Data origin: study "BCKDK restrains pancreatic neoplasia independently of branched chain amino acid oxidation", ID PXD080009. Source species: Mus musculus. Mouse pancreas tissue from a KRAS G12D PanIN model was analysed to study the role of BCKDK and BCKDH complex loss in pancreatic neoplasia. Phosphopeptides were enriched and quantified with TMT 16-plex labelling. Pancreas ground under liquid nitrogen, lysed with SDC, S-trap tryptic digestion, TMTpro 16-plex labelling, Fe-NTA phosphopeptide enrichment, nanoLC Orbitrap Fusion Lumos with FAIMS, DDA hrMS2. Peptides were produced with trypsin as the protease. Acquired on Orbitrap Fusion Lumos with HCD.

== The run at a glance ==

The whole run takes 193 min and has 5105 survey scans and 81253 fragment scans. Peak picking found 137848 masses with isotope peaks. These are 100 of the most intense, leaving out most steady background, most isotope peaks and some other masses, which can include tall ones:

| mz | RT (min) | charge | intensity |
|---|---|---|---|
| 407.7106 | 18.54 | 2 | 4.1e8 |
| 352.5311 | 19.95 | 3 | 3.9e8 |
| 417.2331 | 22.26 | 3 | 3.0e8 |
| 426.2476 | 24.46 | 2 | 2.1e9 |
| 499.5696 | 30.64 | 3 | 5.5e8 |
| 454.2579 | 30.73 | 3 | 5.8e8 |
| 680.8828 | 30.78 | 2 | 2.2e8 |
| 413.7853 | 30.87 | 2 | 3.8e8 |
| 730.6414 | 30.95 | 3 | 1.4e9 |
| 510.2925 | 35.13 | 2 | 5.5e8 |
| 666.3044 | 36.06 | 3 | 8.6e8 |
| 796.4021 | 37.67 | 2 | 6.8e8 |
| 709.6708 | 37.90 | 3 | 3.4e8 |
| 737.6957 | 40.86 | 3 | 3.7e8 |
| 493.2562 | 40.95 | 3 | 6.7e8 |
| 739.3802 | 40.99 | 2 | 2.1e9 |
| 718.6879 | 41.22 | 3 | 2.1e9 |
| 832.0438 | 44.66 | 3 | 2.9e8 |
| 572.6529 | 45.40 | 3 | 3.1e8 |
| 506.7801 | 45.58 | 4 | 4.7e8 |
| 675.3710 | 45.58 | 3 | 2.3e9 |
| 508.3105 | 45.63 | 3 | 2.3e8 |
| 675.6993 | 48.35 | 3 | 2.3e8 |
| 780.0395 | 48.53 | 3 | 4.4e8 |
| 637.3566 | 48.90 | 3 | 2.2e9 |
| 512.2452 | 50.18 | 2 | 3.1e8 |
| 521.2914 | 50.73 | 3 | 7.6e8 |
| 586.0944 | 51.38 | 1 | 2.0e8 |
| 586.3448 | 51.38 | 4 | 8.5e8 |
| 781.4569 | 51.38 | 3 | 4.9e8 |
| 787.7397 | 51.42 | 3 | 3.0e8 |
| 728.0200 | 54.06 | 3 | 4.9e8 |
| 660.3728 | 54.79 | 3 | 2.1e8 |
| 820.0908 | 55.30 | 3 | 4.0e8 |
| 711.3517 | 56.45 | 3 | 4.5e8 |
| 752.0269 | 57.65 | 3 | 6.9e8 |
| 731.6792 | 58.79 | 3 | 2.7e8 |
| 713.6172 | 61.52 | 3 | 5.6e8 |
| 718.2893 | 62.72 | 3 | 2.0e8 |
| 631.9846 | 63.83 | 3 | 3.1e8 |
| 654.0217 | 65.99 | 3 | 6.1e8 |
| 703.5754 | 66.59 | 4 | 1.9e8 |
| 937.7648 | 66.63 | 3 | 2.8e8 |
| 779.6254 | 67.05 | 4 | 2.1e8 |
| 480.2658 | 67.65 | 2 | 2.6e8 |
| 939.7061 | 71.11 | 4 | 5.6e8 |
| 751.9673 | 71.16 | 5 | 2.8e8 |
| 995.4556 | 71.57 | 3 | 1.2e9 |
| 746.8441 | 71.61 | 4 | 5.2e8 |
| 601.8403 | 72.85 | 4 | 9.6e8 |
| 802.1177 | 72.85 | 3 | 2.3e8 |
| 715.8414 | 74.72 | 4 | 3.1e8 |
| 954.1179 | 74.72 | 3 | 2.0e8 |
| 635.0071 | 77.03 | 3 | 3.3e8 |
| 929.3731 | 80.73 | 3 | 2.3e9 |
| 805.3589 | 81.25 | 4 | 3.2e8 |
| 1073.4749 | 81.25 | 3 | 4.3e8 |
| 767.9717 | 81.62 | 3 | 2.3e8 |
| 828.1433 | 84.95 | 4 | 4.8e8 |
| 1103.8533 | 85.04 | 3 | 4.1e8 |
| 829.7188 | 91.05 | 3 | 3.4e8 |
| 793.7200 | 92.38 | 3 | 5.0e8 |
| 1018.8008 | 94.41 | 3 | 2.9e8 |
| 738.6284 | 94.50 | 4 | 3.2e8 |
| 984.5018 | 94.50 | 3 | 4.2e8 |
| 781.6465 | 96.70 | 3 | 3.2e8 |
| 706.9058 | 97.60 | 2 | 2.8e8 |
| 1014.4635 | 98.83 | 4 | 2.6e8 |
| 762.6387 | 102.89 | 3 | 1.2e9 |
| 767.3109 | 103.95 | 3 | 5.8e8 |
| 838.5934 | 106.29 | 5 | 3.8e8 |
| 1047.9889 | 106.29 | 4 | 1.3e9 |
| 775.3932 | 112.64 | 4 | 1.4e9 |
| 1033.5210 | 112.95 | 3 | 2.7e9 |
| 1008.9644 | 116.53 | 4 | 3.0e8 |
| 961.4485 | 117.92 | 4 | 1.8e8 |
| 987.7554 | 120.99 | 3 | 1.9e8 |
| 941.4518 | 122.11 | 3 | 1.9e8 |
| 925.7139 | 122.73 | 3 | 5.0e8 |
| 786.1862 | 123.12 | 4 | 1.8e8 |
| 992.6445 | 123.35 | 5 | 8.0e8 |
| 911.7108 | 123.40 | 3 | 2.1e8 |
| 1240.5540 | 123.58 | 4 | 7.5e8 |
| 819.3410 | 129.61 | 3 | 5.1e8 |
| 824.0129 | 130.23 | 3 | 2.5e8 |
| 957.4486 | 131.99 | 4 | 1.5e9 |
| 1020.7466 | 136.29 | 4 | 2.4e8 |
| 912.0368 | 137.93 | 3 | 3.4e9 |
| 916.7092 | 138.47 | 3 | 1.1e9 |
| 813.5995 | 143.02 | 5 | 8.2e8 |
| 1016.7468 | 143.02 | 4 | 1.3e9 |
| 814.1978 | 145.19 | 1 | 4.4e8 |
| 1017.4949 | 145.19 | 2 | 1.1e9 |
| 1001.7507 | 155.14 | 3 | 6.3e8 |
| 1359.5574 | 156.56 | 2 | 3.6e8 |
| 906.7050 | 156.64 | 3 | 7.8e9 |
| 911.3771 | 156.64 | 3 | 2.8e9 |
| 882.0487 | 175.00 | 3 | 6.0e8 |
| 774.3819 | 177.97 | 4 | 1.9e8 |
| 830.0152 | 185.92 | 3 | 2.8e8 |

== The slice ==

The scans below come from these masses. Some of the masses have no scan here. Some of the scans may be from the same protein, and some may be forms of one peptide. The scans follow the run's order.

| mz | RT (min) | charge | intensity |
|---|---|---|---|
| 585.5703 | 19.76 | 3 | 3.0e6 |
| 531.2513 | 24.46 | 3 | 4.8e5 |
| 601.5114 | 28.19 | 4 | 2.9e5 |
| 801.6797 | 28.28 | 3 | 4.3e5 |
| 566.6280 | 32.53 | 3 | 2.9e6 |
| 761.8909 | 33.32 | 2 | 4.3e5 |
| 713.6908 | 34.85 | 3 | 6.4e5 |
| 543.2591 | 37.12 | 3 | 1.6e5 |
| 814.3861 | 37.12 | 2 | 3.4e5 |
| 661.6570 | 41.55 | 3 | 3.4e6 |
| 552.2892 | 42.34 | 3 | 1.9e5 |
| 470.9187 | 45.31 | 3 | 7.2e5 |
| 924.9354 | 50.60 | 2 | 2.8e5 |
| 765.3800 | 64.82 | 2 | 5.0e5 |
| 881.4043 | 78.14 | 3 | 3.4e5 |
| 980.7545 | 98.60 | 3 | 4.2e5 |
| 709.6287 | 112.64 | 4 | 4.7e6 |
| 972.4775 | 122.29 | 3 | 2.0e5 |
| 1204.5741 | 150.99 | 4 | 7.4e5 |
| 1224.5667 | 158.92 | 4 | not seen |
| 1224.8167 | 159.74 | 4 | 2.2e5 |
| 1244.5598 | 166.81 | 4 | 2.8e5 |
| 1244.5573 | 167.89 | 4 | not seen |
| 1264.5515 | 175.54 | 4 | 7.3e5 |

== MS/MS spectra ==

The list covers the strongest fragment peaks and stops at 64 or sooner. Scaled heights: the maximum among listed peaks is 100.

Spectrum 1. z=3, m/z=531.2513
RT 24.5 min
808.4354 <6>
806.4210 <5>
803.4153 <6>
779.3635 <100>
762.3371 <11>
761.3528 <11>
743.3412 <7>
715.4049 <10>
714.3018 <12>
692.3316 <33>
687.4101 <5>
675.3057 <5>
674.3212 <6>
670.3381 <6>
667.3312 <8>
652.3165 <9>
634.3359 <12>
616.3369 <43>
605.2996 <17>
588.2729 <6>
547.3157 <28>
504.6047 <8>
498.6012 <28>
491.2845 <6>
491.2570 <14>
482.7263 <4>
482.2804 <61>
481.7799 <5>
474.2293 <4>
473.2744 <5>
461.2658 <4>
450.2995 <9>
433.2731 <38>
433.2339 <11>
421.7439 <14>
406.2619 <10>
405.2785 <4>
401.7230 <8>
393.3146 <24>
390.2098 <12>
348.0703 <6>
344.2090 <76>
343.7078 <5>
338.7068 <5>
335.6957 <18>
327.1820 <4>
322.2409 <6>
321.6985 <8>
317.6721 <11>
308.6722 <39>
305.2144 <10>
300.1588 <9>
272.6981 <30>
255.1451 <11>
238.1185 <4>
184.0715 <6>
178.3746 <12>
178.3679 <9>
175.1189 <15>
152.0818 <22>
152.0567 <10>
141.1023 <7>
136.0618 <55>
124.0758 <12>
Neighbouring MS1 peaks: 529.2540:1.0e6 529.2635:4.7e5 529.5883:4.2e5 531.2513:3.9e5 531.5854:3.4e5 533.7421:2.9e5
Labelled peaks: 175.1189 [y1]; 390.2098 [y3]; 491.2570 [y4]; 605.2996 [y5]; 692.3316 [y6]; 779.3635 [y7]; 433.2731 [b1]; 547.3157 [b2]; 474.2293 [y4-NH3]; 588.2729 [y5-NH3]; 674.3212 [y6-H2O]; 675.3057 [y6-NH3]; 761.3528 [y7-H2O]; 762.3371 [y7-NH3]; 616.3369 [b3-H3PO4]; 715.4049 [b4-H3PO4]; 405.2785 [a1]; 305.2144 [intact tag]
Candidate: (tmtpro)-QNS(ph)VSSNTSQR (99%)

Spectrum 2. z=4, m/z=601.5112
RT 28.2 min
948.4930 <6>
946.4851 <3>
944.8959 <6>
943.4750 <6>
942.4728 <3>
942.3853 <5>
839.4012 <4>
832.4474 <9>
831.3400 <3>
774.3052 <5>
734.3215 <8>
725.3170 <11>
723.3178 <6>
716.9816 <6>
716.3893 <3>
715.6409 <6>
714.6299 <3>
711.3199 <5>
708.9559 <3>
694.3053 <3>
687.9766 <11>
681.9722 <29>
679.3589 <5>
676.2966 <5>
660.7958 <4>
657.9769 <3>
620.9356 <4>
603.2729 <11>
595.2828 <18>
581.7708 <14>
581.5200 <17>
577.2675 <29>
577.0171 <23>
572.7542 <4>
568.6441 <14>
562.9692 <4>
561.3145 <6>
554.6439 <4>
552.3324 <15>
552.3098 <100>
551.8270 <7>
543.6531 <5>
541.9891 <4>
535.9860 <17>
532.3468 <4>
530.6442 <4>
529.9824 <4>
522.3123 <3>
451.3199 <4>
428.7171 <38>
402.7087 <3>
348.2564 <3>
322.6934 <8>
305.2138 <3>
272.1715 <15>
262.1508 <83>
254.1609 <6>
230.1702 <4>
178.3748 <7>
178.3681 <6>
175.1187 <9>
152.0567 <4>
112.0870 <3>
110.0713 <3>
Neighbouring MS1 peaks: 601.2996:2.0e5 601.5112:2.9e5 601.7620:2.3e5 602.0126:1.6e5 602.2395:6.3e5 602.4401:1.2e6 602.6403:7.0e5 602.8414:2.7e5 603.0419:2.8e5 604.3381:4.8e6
Labelled peaks: 175.1187 [y1]; 262.1508 [y2]; 603.2729 [y5]; 428.7171 [y7 2+]; 694.3053 [y11 2+]; 831.3400 [y13 2+]; 774.3052 [b9 2+]; 714.6299 [b14 3+]; 839.4012 [y7-NH3]; 322.6934 [b3-H3PO4 2+]; 402.7087 [b4-H3PO4 2+]; 660.7958 [b8-H3PO4 2+]; 577.0171 [prec-H3PO4 4+]; 595.2828 [PRPED internal]; 112.0870 [immonium R-NH3]; 305.2138 [intact tag]; 577.2675 [prec-H3PO4 4+ 13C]
Candidate: (tmtpro)-RNS(ph)C(cam)NQC(cam)NEPRPEDSR (99%)

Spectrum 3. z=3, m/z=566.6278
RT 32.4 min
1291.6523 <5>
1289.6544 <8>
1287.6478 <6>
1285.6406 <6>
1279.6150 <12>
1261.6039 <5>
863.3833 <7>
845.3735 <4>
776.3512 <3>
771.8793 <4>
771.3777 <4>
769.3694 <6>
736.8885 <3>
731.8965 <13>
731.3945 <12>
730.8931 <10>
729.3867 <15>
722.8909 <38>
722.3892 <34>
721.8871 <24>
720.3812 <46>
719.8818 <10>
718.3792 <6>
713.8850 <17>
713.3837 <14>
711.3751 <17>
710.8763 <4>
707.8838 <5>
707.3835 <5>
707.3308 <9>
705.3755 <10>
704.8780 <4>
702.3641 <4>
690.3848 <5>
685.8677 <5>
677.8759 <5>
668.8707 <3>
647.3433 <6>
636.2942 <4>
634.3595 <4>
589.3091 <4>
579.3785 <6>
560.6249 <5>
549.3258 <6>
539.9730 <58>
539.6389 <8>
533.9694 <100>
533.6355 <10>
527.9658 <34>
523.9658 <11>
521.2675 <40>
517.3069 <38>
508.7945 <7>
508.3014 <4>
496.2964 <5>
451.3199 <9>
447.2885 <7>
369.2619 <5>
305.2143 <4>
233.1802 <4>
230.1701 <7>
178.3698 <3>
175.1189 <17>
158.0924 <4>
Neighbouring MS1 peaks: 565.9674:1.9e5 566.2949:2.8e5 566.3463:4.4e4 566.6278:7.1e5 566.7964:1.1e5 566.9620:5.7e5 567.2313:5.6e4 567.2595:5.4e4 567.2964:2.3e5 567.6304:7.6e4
Labelled peaks: 175.1189 [y1]; 521.2675 [y5]; 636.2942 [y6]; 707.3308 [y7]; 369.2619 [b1 2+]; 589.3091 [b5 2+]; 158.0924 [y1-NH3]; 776.3512 [y8-H3PO4]; 863.3833 [y9-H3PO4]; 447.2885 [b3-H3PO4 2+]; 634.3595 [b7-H3PO4 2+]; 677.8759 [b8-H3PO4 2+]; 533.9694 [prec-H3PO4 3+]; 560.6249 [prec-H2O 3+]; 305.2143 [intact tag]
Candidate: (tmtpro)-K(tmtpro)SS(ph)ADSTSAR (80%) / (tmtpro)-K(tmtpro)S(ph)SADSTSAR (15%)
The fragments leave the site open.

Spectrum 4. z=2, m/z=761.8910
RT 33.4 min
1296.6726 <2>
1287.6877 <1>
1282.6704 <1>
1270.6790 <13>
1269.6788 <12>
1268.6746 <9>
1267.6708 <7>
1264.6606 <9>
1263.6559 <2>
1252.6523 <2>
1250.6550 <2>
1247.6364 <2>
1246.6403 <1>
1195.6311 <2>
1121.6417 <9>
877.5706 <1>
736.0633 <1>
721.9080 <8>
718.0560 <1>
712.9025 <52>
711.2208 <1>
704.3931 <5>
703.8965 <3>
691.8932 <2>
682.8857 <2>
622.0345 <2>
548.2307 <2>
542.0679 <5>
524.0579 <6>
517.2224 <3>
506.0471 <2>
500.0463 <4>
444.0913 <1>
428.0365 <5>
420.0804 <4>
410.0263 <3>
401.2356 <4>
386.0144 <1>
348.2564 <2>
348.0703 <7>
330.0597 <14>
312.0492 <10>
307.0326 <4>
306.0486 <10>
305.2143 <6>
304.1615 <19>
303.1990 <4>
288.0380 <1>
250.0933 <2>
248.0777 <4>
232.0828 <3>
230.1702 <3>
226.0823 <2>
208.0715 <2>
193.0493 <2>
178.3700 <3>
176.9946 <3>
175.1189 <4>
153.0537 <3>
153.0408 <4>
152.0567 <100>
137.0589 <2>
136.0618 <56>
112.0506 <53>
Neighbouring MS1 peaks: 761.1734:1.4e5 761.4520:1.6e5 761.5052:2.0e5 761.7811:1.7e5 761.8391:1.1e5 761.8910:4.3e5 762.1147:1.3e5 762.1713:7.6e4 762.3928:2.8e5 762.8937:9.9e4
Labelled peaks: 175.1189 [y1]; 304.1615 [y2]; 548.2307 [y4]; 877.5706 [b3-H3PO4]; 1121.6417 [b5-H3PO4]; 348.2564 [a1]; 712.9025 [prec-H3PO4 2+]; 305.2143 [intact tag]
Candidate: (tmtpro)-AK(tmtpro)S(ph)EDER (35%) / something else (65%)

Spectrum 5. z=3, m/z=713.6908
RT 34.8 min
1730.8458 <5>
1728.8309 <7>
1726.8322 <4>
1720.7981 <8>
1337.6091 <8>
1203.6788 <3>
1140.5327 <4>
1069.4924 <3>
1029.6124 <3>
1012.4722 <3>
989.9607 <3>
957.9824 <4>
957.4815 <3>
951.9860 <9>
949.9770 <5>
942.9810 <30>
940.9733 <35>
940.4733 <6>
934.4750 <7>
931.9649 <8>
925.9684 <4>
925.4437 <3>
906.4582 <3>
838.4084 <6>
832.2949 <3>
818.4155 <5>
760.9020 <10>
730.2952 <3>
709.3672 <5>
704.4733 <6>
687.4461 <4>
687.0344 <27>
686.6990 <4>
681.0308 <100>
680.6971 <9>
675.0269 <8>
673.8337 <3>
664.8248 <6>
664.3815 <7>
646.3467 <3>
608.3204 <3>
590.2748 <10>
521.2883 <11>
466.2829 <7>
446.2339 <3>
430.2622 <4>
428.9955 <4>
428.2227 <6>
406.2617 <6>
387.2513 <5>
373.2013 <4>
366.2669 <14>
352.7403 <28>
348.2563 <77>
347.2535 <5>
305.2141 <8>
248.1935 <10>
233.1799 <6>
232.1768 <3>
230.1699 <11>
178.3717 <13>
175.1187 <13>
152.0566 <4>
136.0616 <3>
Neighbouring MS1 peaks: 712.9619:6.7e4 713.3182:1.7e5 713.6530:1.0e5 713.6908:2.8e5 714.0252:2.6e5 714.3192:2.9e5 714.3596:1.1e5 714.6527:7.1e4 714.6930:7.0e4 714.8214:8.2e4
Labelled peaks: 175.1187 [y1]; 704.4733 [y3]; 352.7403 [y3 2+]; 406.2617 [b1]; 521.2883 [b2]; 608.3204 [b3]; 709.3672 [b4]; 838.4084 [b5]; 925.4437 [b6]; 1012.4722 [b7]; 1069.4924 [b8]; 1140.5327 [b9]; 687.4461 [y3-NH3]; 387.2513 [y4-H3PO4 2+]; 1029.6124 [y7-H3PO4]; 1203.6788 [y9-H3PO4]; 760.9020 [y12-H3PO4 2+]; 818.4155 [y13-H3PO4 2+]; 1337.6091 [b11-H3PO4]; 681.0308 [prec-H3PO4 3+]; 305.2141 [intact tag]
Candidate: (tmtpro)-TDSTESSGAQS(ph)PK(tmtpro)R (99%)

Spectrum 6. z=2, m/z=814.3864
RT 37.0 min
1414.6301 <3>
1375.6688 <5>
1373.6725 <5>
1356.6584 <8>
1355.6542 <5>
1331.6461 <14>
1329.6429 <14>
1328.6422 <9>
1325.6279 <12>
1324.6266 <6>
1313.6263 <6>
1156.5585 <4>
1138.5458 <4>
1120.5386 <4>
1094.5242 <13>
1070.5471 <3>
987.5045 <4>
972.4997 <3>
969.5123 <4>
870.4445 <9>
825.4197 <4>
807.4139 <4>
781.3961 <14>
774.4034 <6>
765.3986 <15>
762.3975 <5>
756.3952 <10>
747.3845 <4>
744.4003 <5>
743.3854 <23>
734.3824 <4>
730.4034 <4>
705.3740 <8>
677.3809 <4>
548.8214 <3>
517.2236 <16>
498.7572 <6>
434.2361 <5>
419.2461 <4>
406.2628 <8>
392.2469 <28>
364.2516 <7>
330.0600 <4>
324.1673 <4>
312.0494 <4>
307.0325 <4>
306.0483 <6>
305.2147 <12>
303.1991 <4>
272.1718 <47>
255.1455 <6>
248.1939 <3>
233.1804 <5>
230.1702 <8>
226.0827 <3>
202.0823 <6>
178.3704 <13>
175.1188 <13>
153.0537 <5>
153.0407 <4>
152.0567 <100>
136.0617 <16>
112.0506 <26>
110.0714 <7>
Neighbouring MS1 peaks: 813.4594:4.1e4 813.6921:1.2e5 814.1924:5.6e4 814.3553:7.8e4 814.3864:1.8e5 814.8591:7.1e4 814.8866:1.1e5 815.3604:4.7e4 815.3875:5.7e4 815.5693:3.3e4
Labelled peaks: 175.1188 [y1]; 272.1718 [y2]; 392.2469 [b1]; 705.3740 [b4]; 762.3975 [b5]; 987.5045 [b8]; 255.1455 [y2-NH3]; 825.4197 [y9-H3PO4]; 1138.5458 [y12-H3PO4]; 1070.5471 [b9-H2O]; 364.2516 [a1]; 677.3809 [a4]; 765.3986 [prec-H3PO4 2+]; 305.2147 [intact tag]
Candidate: (tmtpro)-SPSEGPGATTS(ph)PR (90%) / (tmtpro)-SPSEGPGAT(ph)TSPR (5%)
The fragments leave the site open.

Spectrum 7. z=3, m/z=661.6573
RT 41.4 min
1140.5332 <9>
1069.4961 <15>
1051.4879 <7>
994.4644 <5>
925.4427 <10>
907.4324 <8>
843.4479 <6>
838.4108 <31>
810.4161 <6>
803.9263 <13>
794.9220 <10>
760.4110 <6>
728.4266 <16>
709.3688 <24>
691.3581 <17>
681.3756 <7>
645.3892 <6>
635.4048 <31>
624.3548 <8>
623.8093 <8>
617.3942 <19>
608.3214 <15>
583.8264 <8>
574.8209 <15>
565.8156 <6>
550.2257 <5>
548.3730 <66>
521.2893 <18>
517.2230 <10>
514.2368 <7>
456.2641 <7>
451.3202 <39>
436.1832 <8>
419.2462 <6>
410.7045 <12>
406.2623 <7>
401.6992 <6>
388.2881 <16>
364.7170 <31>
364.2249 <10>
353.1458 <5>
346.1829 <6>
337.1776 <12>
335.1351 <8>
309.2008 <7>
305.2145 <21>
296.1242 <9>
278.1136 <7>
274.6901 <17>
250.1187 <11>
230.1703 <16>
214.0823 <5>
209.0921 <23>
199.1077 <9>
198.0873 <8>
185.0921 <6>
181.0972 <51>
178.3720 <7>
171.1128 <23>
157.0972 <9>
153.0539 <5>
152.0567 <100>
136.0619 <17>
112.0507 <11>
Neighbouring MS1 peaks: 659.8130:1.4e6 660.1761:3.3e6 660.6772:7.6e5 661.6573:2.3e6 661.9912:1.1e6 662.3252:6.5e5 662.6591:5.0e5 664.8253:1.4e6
Relative to scan 5, the neutral mass is about 156.10 Da lighter. The peaks in common include that scan's b1, b2, b3, b4, b5, b6, b8 and b9. Shifted by that mass, divided by the ion's charge: scan 5's y3 to 548.3730 (y2 here), y3 2+ to 274.6901 (y2 2+ here).
Labelled peaks: 451.3202 [y1]; 548.3730 [y2]; 274.6901 [y2 2+]; 406.2623 [b1]; 521.2893 [b2]; 608.3214 [b3]; 709.3688 [b4]; 838.4108 [b5]; 925.4427 [b6]; 1069.4961 [b8]; 1140.5332 [b9]; 617.3942 [y3-H3PO4]; 309.2008 [y3-H3PO4 2+]; 691.3581 [b4-H2O]; 907.4324 [b6-H2O]; 994.4644 [b7-H2O]; 1051.4879 [b8-H2O]; 681.3756 [a4]; 810.4161 [a5]; 305.2145 [intact tag]
Candidate: (tmtpro)-TDSTESSGAQS(ph)PK(tmtpro) (99%)

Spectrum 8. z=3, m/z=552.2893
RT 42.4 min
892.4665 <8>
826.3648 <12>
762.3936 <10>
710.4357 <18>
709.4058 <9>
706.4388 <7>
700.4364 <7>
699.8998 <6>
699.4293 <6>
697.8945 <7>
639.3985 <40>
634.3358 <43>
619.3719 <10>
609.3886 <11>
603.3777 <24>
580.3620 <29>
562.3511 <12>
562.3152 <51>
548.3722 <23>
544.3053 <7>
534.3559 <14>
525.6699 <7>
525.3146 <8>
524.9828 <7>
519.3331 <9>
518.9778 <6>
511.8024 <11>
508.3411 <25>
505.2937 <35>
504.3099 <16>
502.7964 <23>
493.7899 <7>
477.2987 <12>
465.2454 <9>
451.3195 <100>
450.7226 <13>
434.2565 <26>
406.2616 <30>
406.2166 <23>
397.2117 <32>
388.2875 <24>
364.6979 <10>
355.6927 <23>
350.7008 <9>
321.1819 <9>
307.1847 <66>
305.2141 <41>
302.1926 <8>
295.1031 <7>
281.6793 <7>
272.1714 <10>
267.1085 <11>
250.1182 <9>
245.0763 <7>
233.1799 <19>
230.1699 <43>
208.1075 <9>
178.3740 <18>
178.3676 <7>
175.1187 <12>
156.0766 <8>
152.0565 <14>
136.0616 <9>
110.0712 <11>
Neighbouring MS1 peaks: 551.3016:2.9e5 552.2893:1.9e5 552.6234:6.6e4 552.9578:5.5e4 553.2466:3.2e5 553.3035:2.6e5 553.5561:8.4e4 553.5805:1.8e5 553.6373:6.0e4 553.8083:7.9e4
Labelled peaks: 451.3195 [y1]; 639.3985 [y3]; 710.4357 [y4]; 406.2616 [b1]; 534.3559 [y2-H2O]; 562.3152 [b3-H3PO4]; 826.3648 [b5-H2O]; 305.2141 [intact tag]
Candidate: (tmtpro)-TSS(ph)PSTASTK(tmtpro) (75%) / (tmtpro)-TS(ph)SPSTASTK(tmtpro) (25%)
The fragments leave the site open.

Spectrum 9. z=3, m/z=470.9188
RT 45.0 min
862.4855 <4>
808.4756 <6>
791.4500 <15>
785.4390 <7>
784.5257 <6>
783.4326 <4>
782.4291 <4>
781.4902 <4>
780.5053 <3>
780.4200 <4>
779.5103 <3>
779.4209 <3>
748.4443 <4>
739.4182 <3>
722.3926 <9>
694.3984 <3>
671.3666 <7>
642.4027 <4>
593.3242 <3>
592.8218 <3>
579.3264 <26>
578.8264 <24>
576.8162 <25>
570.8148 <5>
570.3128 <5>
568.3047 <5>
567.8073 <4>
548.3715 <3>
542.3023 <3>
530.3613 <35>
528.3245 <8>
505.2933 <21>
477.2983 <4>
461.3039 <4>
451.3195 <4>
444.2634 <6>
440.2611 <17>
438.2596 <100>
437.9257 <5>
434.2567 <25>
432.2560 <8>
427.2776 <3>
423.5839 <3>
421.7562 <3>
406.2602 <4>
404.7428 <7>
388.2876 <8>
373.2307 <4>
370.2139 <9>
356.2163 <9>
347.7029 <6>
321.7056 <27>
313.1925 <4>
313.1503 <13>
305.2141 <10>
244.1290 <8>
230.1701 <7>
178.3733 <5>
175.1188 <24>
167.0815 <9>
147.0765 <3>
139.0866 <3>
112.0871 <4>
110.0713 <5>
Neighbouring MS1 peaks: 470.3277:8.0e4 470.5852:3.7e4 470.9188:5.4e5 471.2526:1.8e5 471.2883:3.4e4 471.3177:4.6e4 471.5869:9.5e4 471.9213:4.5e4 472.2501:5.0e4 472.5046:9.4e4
Labelled peaks: 175.1188 [y1]; 642.4027 [y5]; 321.7056 [y5 2+]; 434.2567 [b1]; 505.2933 [b2]; 427.2776 [y3-NH3]; 528.3245 [y4-NH3]; 313.1925 [y5-NH3 2+]; 356.2163 [y6-H3PO4 2+]; 808.4756 [y7-H3PO4]; 404.7428 [y7-H3PO4 2+]; 440.2611 [y8-H3PO4 2+]; 671.3666 [b4-H3PO4]; 406.2602 [a1]; 477.2983 [a2]; 438.2596 [prec-H3PO4 3+]; 112.0871 [immonium R-NH3]; 305.2141 [intact tag]
Candidate: (tmtpro)-EAPS(ph)PTLRR (99%)

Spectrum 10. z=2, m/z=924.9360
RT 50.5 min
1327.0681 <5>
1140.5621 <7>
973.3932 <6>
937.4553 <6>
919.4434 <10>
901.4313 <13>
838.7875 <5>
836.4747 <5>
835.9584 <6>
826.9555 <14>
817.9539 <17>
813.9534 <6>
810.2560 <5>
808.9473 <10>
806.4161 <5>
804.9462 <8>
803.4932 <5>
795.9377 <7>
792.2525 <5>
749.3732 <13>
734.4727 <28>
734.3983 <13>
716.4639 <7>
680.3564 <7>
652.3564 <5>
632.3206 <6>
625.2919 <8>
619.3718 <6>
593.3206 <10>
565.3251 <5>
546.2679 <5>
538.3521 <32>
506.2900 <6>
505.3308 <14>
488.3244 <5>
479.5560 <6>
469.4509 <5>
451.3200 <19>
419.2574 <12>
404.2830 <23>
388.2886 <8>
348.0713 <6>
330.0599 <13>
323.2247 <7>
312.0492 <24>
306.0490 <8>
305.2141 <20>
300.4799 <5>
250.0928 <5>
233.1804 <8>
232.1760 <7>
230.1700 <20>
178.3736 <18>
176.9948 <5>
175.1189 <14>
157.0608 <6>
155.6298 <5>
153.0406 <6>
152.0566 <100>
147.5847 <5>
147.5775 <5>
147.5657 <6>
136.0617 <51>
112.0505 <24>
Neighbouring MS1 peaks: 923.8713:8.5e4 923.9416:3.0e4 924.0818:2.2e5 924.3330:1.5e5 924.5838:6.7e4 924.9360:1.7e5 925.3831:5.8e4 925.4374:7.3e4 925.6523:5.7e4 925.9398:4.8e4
Labelled peaks: 451.3200 [y1]; 538.3521 [y2]; 734.4727 [y4]; 419.2574 [b1]; 506.2900 [b2]; 593.3206 [b3]; 680.3564 [b4]; 716.4639 [y4-H2O]; 803.4932 [y5-H3PO4]; 749.3732 [b5-H3PO4]; 565.3251 [a3]; 652.3564 [a4]; 305.2141 [intact tag]
Candidate: (tmtpro)-NSSSS(ph)TS(ph)PVSK(tmtpro) (75%) / (tmtpro)-NSSSST(ph)S(ph)PVSK(tmtpro) (15%) / (tmtpro)-NSSS(ph)STS(ph)PVSK(tmtpro) (5%)
The fragments leave the site open.

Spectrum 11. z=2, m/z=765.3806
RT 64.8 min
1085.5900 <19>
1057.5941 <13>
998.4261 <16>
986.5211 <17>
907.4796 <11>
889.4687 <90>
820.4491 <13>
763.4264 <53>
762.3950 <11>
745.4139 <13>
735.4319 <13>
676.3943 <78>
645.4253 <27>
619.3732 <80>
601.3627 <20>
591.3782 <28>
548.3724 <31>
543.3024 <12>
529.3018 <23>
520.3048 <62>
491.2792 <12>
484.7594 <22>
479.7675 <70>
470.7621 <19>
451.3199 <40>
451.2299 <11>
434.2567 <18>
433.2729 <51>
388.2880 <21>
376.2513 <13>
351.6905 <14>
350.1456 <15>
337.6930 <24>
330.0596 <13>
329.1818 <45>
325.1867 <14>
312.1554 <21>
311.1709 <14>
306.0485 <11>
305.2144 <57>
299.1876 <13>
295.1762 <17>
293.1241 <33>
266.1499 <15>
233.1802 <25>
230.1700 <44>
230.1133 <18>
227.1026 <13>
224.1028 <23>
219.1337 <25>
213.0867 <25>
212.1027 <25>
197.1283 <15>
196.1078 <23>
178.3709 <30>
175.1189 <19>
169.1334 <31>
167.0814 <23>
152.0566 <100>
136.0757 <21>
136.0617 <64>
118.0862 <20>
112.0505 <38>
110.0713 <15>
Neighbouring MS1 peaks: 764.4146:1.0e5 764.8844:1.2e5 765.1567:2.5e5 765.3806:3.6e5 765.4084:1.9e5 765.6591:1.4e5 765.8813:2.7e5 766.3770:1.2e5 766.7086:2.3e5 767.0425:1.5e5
Labelled peaks: 118.0862 [y1]; 219.1337 [y2]; 433.2729 [b1]; 520.3048 [b2]; 619.3732 [b3]; 676.3943 [b4]; 763.4264 [b5]; 820.4491 [b6]; 329.1818 [y3-H2O]; 601.3627 [b3-H2O]; 745.4139 [b5-H2O]; 889.4687 [b7-H3PO4]; 986.5211 [b8-H3PO4]; 1085.5900 [b9-H3PO4]; 591.3782 [a3]; 735.4319 [a5]; 325.1867 [PVQ internal]; 305.2144 [intact tag]
Candidate: (tmtpro)-QSVGSGS(ph)PVQTV (98%)

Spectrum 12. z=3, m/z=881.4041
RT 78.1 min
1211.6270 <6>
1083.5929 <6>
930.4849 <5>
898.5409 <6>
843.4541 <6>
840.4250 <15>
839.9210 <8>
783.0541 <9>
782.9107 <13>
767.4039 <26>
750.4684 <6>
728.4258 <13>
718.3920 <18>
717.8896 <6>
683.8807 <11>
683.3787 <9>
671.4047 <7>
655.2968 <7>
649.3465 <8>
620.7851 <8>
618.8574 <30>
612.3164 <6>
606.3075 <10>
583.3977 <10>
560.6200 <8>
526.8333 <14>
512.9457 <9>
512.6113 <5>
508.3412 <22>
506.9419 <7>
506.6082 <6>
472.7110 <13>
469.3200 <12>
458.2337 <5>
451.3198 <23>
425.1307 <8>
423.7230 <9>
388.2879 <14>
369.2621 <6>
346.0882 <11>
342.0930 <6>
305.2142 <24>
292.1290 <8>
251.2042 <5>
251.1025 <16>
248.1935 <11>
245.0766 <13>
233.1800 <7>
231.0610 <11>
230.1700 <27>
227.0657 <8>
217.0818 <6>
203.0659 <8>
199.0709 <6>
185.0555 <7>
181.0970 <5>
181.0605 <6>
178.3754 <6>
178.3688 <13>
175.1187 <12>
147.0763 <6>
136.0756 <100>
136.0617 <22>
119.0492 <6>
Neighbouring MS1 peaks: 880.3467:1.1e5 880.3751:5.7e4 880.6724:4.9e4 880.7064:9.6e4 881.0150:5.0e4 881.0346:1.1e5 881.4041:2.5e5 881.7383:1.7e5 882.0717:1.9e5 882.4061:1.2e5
Labelled peaks: 451.3198 [y1]; 508.3412 [y2]; 671.4047 [y3]; 728.4258 [y4]; 843.4541 [y5]; 930.4849 [y6]; 472.7110 [b5 2+]; 423.7230 [b5-H3PO4 2+]; 620.7851 [b8-H3PO4 2+]; 136.0756 [immonium Y]; 305.2142 [intact tag]
Candidate: (tmtpro)-RS(ph)SNDS(ph)LNSVTSSDGYGK(tmtpro) (40%) / (tmtpro)-RSS(ph)NDS(ph)LNSVTSSDGYGK(tmtpro) (35%) / something else (25%)
The fragments leave the site open.

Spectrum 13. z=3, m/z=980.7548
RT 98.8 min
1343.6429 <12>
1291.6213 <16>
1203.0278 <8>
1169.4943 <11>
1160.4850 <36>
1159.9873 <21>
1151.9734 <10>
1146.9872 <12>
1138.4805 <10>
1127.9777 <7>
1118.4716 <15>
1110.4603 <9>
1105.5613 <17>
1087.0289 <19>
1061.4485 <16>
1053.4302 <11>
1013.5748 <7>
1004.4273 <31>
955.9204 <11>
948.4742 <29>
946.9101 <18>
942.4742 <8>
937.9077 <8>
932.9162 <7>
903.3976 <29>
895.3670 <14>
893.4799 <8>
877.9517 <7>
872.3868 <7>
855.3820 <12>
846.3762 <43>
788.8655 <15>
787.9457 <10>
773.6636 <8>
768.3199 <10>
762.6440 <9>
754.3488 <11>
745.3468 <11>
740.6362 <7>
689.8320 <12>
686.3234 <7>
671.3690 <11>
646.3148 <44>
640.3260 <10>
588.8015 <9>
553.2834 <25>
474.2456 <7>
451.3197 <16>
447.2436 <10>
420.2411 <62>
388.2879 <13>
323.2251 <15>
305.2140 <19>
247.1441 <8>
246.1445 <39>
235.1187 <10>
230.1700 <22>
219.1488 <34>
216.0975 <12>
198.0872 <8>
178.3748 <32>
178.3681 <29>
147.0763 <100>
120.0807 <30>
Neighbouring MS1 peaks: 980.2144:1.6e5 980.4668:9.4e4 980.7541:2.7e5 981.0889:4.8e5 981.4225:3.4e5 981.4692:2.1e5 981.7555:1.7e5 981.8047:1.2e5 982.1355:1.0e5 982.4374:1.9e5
Labelled peaks: 147.0763 [y1]; 246.1445 [y2]; 420.2411 [b1]; 640.3260 [b3]; 893.4799 [b5]; 447.2436 [b5 2+]; 1105.5613 [b7]; 553.2834 [b7 2+]; 588.8015 [b8 2+]; 1291.6213 [b9]; 646.3148 [b9 2+]; 689.8320 [b10 2+]; 754.3488 [b11 2+]; 895.3670 [b13 2+]; 745.3468 [b11-H2O 2+]; 788.8655 [b12-H3PO4 2+]; 846.3762 [b13-H3PO4 2+]; 903.3976 [b14-H3PO4 2+]; 946.9101 [b15-H3PO4 2+]; 1004.4273 [b16-H3PO4 2+]; 1061.4485 [b17-H3PO4 2+]; 1118.4716 [b18-H3PO4 2+]; 198.0872 [NT-H2O internal]; 216.0975 [NT internal]; 219.1488 [FV-CO internal]; 247.1441 [FV internal]; 474.2456 [YGPR internal]; 120.0807 [immonium F]; 305.2140 [intact tag]
Candidate: (tmtpro)-DYGPRPDADSES(ph)DNSDNNTIFVQ (90%) / (tmtpro)-DYGPRPDADS(ph)ESDNSDNNTIFVQ (5%)
The fragments leave the site open.

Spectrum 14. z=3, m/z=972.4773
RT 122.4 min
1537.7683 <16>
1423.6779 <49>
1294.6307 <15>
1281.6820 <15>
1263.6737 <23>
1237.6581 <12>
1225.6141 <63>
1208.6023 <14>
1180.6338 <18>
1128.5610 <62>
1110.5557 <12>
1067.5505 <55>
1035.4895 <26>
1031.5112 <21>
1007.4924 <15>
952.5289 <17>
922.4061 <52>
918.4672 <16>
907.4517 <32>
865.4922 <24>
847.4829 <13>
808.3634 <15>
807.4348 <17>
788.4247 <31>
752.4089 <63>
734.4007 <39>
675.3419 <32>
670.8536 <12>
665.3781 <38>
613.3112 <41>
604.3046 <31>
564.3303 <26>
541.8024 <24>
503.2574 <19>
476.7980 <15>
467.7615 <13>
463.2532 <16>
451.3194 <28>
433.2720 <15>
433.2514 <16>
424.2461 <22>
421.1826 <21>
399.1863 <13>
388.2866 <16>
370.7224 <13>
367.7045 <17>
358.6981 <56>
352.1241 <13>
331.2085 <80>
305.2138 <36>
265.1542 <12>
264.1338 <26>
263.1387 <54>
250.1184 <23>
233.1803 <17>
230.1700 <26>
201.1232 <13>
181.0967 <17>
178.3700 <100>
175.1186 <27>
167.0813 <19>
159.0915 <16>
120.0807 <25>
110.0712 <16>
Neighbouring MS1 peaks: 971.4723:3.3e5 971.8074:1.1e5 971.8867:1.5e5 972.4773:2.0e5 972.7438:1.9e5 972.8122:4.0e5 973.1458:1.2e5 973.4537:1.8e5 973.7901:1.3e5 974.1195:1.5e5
Labelled peaks: 175.1186 [y1]; 331.2085 [y3]; 503.2574 [y5]; 604.3046 [y6]; 675.3419 [y7]; 788.4247 [y8]; 1031.5112 [y10]; 1128.5610 [y11]; 1225.6141 [y12]; 613.3112 [y12 2+]; 564.3303 [b3]; 665.3781 [b4]; 752.4089 [b5]; 865.4922 [b6]; 952.5289 [b7]; 1067.5505 [b8]; 1180.6338 [b9]; 1281.6820 [b10]; 1110.5557 [y11-H2O]; 1294.6307 [y13-H3PO4]; 1423.6779 [y14-H3PO4]; 734.4007 [b5-H2O]; 847.4829 [b6-H2O]; 1263.6737 [b10-H2O]; 201.1232 [SL internal]; 305.2138 [intact tag]
Candidate: (tmtpro)-STATSLSDLTIES(ph)PPNELATGDGVR (99%)

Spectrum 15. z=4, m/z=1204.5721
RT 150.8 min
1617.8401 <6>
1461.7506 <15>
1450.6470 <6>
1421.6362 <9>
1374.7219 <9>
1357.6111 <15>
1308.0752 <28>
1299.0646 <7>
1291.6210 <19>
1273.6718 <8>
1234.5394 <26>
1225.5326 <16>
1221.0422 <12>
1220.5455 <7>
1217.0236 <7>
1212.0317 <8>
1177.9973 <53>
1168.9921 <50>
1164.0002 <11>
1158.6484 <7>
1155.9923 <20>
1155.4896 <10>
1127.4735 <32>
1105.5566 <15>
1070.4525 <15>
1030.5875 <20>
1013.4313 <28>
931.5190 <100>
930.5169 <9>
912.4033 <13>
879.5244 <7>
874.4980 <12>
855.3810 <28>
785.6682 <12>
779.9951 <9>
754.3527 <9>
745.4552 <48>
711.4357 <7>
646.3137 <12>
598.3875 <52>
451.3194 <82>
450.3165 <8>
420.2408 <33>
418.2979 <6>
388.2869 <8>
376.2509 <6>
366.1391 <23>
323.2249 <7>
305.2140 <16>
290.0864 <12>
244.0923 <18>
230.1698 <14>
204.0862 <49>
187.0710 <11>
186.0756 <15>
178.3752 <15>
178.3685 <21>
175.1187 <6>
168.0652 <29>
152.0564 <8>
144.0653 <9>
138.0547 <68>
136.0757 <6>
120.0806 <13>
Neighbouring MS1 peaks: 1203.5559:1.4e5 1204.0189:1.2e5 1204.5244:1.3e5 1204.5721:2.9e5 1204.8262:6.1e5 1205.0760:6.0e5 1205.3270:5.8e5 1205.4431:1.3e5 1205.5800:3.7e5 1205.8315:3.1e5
Relative to scan 13, the neutral mass is about 1875.02 Da heavier. Shared peaks include scan 13's b1, b7, b9, b9 2+ and b11 2+.
Labelled peaks: 451.3194 [y1]; 598.3875 [y2]; 745.4552 [y3]; 874.4980 [y4]; 931.5190 [y5]; 1030.5875 [y6]; 1158.6484 [y7]; 1273.6718 [y8]; 1374.7219 [y9]; 1461.7506 [y10]; 1617.8401 [y12]; 420.2408 [b1]; 1105.5566 [b7]; 1291.6210 [b9]; 646.3137 [b9 2+]; 754.3527 [b11 2+]; 855.3810 [b13 2+]; 912.4033 [b14 2+]; 1013.4313 [b16 2+]; 1070.4525 [b17 2+]; 1127.4735 [b18 2+]; 1177.9973 [b19 2+]; 1234.5394 [b20 2+]; 1308.0752 [b21 2+]; 1357.6111 [b22 2+]; 1421.6362 [b23 2+]; 1168.9921 [b19-H2O 2+]; 1225.5326 [b20-H2O 2+]; 1299.0646 [b21-H2O 2+]; 187.0710 [DA internal]; 244.0923 [DQ internal]; 120.0806 [immonium F]; 136.0757 [immonium Y]; 305.2140 [intact tag]
Candidate: (tmtpro)-DYGPRPDADSESDNSDNNTIFVQGLGEGVSTDQVGEFFK(tmtpro) (99%)

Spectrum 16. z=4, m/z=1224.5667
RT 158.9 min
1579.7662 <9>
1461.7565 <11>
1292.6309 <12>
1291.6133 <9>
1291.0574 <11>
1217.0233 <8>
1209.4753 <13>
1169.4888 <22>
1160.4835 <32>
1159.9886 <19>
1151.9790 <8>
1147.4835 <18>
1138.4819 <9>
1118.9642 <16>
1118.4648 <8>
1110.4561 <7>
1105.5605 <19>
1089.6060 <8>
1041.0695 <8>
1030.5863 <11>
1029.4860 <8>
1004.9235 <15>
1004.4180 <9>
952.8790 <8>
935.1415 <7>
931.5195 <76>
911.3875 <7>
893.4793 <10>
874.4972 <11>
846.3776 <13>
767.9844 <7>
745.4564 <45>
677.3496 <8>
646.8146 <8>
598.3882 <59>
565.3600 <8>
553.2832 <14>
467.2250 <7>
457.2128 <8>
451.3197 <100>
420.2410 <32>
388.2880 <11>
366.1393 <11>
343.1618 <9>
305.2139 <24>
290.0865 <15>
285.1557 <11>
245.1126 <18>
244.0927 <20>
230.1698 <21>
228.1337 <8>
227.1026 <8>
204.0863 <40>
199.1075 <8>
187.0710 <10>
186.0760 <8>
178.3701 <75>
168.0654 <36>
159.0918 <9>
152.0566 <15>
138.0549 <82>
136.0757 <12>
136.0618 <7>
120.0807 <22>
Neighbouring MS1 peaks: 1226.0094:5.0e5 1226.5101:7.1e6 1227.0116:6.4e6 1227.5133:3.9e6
Labelled peaks: 451.3197 [y1]; 598.3882 [y2]; 745.4564 [y3]; 874.4972 [y4]; 931.5195 [y5]; 1030.5863 [y6]; 1461.7565 [y10]; 420.2410 [b1]; 893.4793 [b5]; 1105.5605 [b7]; 553.2832 [b7 2+]; 1291.6133 [b9]; 846.3776 [b13-H3PO4 2+]; 1004.4180 [b16-H3PO4 2+]; 1118.4648 [b18-H3PO4 2+]; 1209.4753 [b19-NH3 2+]; 187.0710 [DA internal]; 228.1337 [VQ internal]; 244.0927 [DQ internal]; 285.1557 [VQG internal]; 343.1618 [DQV internal]; 120.0807 [immonium F]; 136.0757 [immonium Y]; 305.2139 [intact tag]; 1004.9235 [b16-H3PO4 2+ 13C]; 1118.9642 [b18-H3PO4 2+ 13C]
Candidate: (tmtpro)-DYGPRPDADSES(ph)DNSDNNTIFVQGLGEGVSTDQVGEFFK(tmtpro) (45%) / (tmtpro)-DYGPRPDADS(ph)ESDNSDNNTIFVQGLGEGVSTDQVGEFFK(tmtpro) (40%) / something else (15%)
The fragments leave the site open.

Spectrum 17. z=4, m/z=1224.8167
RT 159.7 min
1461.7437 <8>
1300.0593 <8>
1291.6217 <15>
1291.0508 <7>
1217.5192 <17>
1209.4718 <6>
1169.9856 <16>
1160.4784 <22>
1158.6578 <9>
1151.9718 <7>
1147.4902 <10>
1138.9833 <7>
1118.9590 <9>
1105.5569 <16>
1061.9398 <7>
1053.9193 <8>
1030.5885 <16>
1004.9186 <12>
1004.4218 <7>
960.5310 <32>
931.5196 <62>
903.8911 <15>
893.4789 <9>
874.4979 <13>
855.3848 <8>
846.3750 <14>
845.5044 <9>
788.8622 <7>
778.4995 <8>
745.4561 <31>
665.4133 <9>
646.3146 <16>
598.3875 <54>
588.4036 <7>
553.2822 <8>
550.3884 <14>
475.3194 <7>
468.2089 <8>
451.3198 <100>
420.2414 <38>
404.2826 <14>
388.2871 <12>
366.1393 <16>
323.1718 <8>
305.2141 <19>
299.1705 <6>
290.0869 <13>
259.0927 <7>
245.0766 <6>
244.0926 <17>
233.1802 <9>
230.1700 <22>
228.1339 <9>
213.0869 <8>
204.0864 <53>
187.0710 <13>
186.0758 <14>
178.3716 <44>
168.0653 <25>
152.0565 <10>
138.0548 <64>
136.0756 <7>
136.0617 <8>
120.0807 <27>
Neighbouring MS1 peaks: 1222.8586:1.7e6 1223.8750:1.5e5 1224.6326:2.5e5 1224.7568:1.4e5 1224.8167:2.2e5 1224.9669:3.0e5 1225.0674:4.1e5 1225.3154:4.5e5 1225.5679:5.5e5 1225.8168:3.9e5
Labelled peaks: 451.3198 [y1]; 598.3875 [y2]; 745.4561 [y3]; 874.4979 [y4]; 931.5196 [y5]; 1030.5885 [y6]; 1461.7437 [y10]; 420.2414 [b1]; 893.4789 [b5]; 1105.5569 [b7]; 553.2822 [b7 2+]; 1291.6217 [b9]; 646.3146 [b9 2+]; 788.8622 [b12-H3PO4 2+]; 846.3750 [b13-H3PO4 2+]; 1004.4218 [b16-H3PO4 2+]; 1209.4718 [b19-NH3 2+]; 187.0710 [DA internal]; 213.0869 [PD internal]; 228.1339 [VQ internal]; 244.0926 [DQ internal]; 299.1705 [QGL internal]; 120.0807 [immonium F]; 136.0756 [immonium Y]; 305.2141 [intact tag]; 1004.9186 [b16-H3PO4 2+ 13C]
Candidate: (tmtpro)-DYGPRPDADSES(ph)DNSDNNTIFVQGLGEGVSTDQVGEFFK(tmtpro) selected as M+1 (50%) / (tmtpro)-DYGPRPDADS(ph)ESDNSDNNTIFVQGLGEGVSTDQVGEFFK(tmtpro) selected as M+1 (30%) / (tmtpro)-DYGPRPDADSESDN(deam)S(ph)DNNTIFVQGLGEGVSTDQVGEFFK(tmtpro) (5%) / something else (15%)

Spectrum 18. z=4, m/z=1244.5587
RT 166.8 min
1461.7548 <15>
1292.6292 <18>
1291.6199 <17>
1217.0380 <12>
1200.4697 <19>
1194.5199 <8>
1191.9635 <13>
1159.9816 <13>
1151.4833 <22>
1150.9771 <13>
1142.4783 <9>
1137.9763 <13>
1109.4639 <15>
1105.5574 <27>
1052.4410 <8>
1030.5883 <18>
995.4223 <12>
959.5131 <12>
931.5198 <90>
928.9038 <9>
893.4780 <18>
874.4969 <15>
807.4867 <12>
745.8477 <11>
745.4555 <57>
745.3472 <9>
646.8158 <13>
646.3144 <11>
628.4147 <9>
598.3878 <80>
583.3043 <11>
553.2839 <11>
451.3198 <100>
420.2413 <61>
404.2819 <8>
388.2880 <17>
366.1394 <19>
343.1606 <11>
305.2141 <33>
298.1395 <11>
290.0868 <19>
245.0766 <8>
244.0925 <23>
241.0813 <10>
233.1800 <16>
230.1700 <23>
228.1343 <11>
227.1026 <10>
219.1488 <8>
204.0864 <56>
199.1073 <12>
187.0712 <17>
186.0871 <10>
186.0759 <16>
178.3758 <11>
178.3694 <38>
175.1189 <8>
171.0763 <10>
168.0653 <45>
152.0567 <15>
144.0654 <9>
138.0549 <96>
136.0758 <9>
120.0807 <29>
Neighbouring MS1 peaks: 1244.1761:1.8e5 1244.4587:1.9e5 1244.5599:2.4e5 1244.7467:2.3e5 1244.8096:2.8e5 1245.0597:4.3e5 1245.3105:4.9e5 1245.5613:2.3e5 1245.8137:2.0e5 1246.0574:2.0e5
Labelled peaks: 451.3198 [y1]; 598.3878 [y2]; 745.4555 [y3]; 874.4969 [y4]; 931.5198 [y5]; 1030.5883 [y6]; 1461.7548 [y10]; 420.2413 [b1]; 583.3043 [b2]; 893.4780 [b5]; 1105.5574 [b7]; 553.2839 [b7 2+]; 1291.6199 [b9]; 646.3144 [b9 2+]; 745.3472 [b11-H3PO4 2+]; 186.0871 [QG internal]; 187.0712 [DA internal]; 228.1343 [VQ internal]; 244.0925 [DQ internal]; 343.1606 [DQV internal]; 120.0807 [immonium F]; 136.0758 [immonium Y]; 305.2141 [intact tag]; 646.8158 [b9 2+ 13C]; 745.8477 [b11-H3PO4 2+ 13C]; 1292.6292 [b9 13C]
Candidate: (tmtpro)-DYGPRPDADS(ph)ESDNS(ph)DNNTIFVQGLGEGVSTDQVGEFFK(tmtpro) (30%) / (tmtpro)-DYGPRPDADS(ph)ES(ph)DNSDNNTIFVQGLGEGVSTDQVGEFFK(tmtpro) (20%) / (tmtpro)-DYGPRPDADS(ph)ESDNSDNNT(ph)IFVQGLGEGVSTDQVGEFFK(tmtpro) (20%) / (tmtpro)-DYGPRPDADSES(ph)DNS(ph)DNNTIFVQGLGEGVSTDQVGEFFK(tmtpro) (5%) / something else (25%)
The fragments leave the site open.

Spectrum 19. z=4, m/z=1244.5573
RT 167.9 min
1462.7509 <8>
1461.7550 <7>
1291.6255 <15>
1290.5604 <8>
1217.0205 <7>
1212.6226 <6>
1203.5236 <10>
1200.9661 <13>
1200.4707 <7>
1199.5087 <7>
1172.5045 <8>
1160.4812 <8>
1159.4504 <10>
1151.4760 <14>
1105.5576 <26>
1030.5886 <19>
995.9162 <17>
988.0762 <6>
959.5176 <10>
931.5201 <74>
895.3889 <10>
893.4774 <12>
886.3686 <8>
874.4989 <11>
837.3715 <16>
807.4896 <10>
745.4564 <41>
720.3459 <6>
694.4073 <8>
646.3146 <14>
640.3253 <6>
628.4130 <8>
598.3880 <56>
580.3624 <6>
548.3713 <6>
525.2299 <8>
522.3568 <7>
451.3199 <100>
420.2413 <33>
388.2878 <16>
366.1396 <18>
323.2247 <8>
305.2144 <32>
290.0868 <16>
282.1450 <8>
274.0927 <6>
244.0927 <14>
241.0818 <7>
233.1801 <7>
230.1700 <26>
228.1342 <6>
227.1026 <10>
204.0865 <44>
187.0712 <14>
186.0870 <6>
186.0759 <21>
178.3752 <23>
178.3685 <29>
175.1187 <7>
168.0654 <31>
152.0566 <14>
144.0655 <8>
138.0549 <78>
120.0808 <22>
Labelled peaks: 451.3199 [y1]; 598.3880 [y2]; 745.4564 [y3]; 874.4989 [y4]; 931.5201 [y5]; 1030.5886 [y6]; 1461.7550 [y10]; 420.2413 [b1]; 640.3253 [b3]; 893.4774 [b5]; 1105.5576 [b7]; 1291.6255 [b9]; 646.3146 [b9 2+]; 228.1342 [GLG internal]; 244.0927 [GEG internal]; 120.0808 [immonium F]; 305.2144 [intact tag]; 1462.7509 [y10 13C]
Candidate: (tmtpro)-DYGPRPDADS(ph)ES(ph)DNSDNNTIFVQGLGEGVSTDQVGEFFK(tmtpro) (20%) / (tmtpro)-DYGPRPDADSES(ph)DNS(ph)DNNTIFVQGLGEGVSTDQVGEFFK(tmtpro) (15%) / (tmtpro)-DYGPRPDADSESDNS(ph)DNNT(ph)IFVQGLGEGVSTDQVGEFFK(tmtpro) (15%) / (tmtpro)-DYGPRPDADSES(ph)DNSDNNT(ph)IFVQGLGEGVSTDQVGEFFK(tmtpro) (10%) / something else (40%)
The fragments leave the site open.

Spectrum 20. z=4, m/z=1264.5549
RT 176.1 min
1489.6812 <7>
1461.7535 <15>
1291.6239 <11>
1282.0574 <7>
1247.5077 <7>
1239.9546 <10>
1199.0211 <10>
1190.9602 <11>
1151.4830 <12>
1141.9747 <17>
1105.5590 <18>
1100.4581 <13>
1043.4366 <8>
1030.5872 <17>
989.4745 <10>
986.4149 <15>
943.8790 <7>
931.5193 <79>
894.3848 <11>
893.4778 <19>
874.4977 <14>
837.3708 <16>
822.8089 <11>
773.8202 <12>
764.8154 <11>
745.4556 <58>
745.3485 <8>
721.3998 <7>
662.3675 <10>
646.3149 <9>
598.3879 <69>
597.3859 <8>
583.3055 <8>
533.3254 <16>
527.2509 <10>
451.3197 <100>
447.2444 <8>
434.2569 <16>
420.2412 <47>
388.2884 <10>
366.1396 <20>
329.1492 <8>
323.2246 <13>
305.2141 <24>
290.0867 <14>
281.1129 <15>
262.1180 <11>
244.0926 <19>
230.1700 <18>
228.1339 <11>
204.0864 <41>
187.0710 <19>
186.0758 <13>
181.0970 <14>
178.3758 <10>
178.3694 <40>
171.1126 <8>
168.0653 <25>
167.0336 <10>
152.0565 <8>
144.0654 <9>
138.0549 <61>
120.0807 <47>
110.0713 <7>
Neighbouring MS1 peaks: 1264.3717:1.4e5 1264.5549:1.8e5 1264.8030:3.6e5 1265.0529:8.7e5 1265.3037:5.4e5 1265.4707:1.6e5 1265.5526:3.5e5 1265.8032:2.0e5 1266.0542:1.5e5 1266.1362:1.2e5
Labelled peaks: 451.3197 [y1]; 598.3879 [y2]; 745.4556 [y3]; 874.4977 [y4]; 931.5193 [y5]; 1030.5872 [y6]; 1461.7535 [y10]; 420.2412 [b1]; 583.3055 [b2]; 893.4778 [b5]; 447.2444 [b5 2+]; 1105.5590 [b7]; 1291.6239 [b9]; 646.3149 [b9 2+]; 1489.6812 [b11-H3PO4]; 745.3485 [b11-H3PO4 2+]; 171.1126 [GL internal]; 187.0710 [DA internal]; 228.1339 [VQ internal]; 244.0926 [DQ internal]; 120.0807 [immonium F]; 305.2141 [intact tag]
Candidate: (tmtpro)-DYGPRPDADS(ph)ES(ph)DNS(ph)DNNTIFVQGLGEGVSTDQVGEFFK(tmtpro) (30%) / (tmtpro)-DYGPRPDADS(ph)ESDNS(ph)DNNT(ph)IFVQGLGEGVSTDQVGEFFK(tmtpro) (20%) / (tmtpro)-DYGPRPDADS(ph)ES(ph)DNSDNNT(ph)IFVQGLGEGVSTDQVGEFFK(tmtpro) (20%) / something else (30%)
The fragments leave the site open.

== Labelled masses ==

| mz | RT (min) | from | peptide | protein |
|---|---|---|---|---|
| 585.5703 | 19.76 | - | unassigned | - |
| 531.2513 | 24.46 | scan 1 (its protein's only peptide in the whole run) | (tmtpro)-QNS(ph)VSSNTSQR | Tom1 (rests on one peptide) |
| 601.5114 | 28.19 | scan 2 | (tmtpro)-RNS(ph)C(cam)NQC(cam)NEPRPEDSR | Taf15 |
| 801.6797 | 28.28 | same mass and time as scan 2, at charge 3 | (tmtpro)-RNS(ph)C(cam)NQC(cam)NEPRPEDSR | Taf15 |
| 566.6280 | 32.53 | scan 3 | (tmtpro)-K(tmtpro)SS(ph)ADSTSAR (site uncertain) | Apc |
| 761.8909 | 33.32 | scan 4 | (tmtpro)-AK(tmtpro)S(ph)EDER (only a guess) | Apc, if the peptide is right |
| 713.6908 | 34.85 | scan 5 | (tmtpro)-TDSTESSGAQS(ph)PK(tmtpro)R | a variant or close relative of Apc |
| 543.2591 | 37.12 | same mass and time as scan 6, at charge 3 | (tmtpro)-SPSEGPGATTS(ph)PR (site uncertain) | Apc |
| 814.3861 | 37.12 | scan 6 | (tmtpro)-SPSEGPGATTS(ph)PR (site uncertain) | Apc |
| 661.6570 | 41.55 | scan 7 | (tmtpro)-TDSTESSGAQS(ph)PK(tmtpro) | a variant or close relative of Apc |
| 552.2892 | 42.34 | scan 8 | (tmtpro)-TSS(ph)PSTASTK(tmtpro) (site uncertain) | Apc |
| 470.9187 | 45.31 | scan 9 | (tmtpro)-EAPS(ph)PTLRR | Apc |
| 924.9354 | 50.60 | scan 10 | (tmtpro)-NSSSS(ph)TS(ph)PVSK(tmtpro) (site uncertain) | Apc |
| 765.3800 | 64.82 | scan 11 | (tmtpro)-QSVGSGS(ph)PVQTV | Apc |
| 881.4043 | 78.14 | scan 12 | (tmtpro)-RS(ph)SNDS(ph)LNSVTSSDGYGK(tmtpro) (only a guess) | Apc, if the peptide is right |
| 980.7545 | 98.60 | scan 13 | (tmtpro)-DYGPRPDADSES(ph)DNSDNNTIFVQ (site uncertain) | Taf15 |
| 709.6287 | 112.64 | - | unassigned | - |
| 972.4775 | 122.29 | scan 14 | (tmtpro)-STATSLSDLTIES(ph)PPNELATGDGVR | Apc |
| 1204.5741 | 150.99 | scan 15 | (tmtpro)-DYGPRPDADSESDNSDNNTIFVQGLGEGVSTDQVGEFFK(tmtpro) | Taf15 |
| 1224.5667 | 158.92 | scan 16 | (tmtpro)-DYGPRPDADSES(ph)DNSDNNTIFVQGLGEGVSTDQVGEFFK(tmtpro) (site uncertain) | Taf15 |
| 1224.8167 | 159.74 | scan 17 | (tmtpro)-DYGPRPDADSES(ph)DNSDNNTIFVQGLGEGVSTDQVGEFFK(tmtpro) selected as M+1 (modification uncertain) | Taf15 |
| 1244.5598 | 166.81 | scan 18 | (tmtpro)-DYGPRPDADS(ph)ESDNS(ph)DNNTIFVQGLGEGVSTDQVGEFFK(tmtpro) (only a guess) | Taf15, if the peptide is right |
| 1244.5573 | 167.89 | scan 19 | (tmtpro)-DYGPRPDADS(ph)ES(ph)DNSDNNTIFVQGLGEGVSTDQVGEFFK(tmtpro) (only a guess) | Taf15, if the peptide is right |
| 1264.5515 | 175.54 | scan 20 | (tmtpro)-DYGPRPDADS(ph)ES(ph)DNS(ph)DNNTIFVQGLGEGVSTDQVGEFFK(tmtpro) (only a guess) | Taf15, if the peptide is right |

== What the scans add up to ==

- Scans 2, 13, 15, 16 and 17: 3 peptides of TAF15 RNA polymerase II, TATA box binding protein (TBP)-associated factor (Taf15, Q8BQ46). These scans cover residues 215-253 and 371-386 of its 557 residues. Scans 18, 19 and 20 may belong here too.
- Scans 3, 5, 6, 7, 8, 9, 10, 11 and 14: 9 peptides of Adenomatous polyposis coli protein (Apc, Q61315) or of its close relatives. Scans 4 and 12 may belong here too.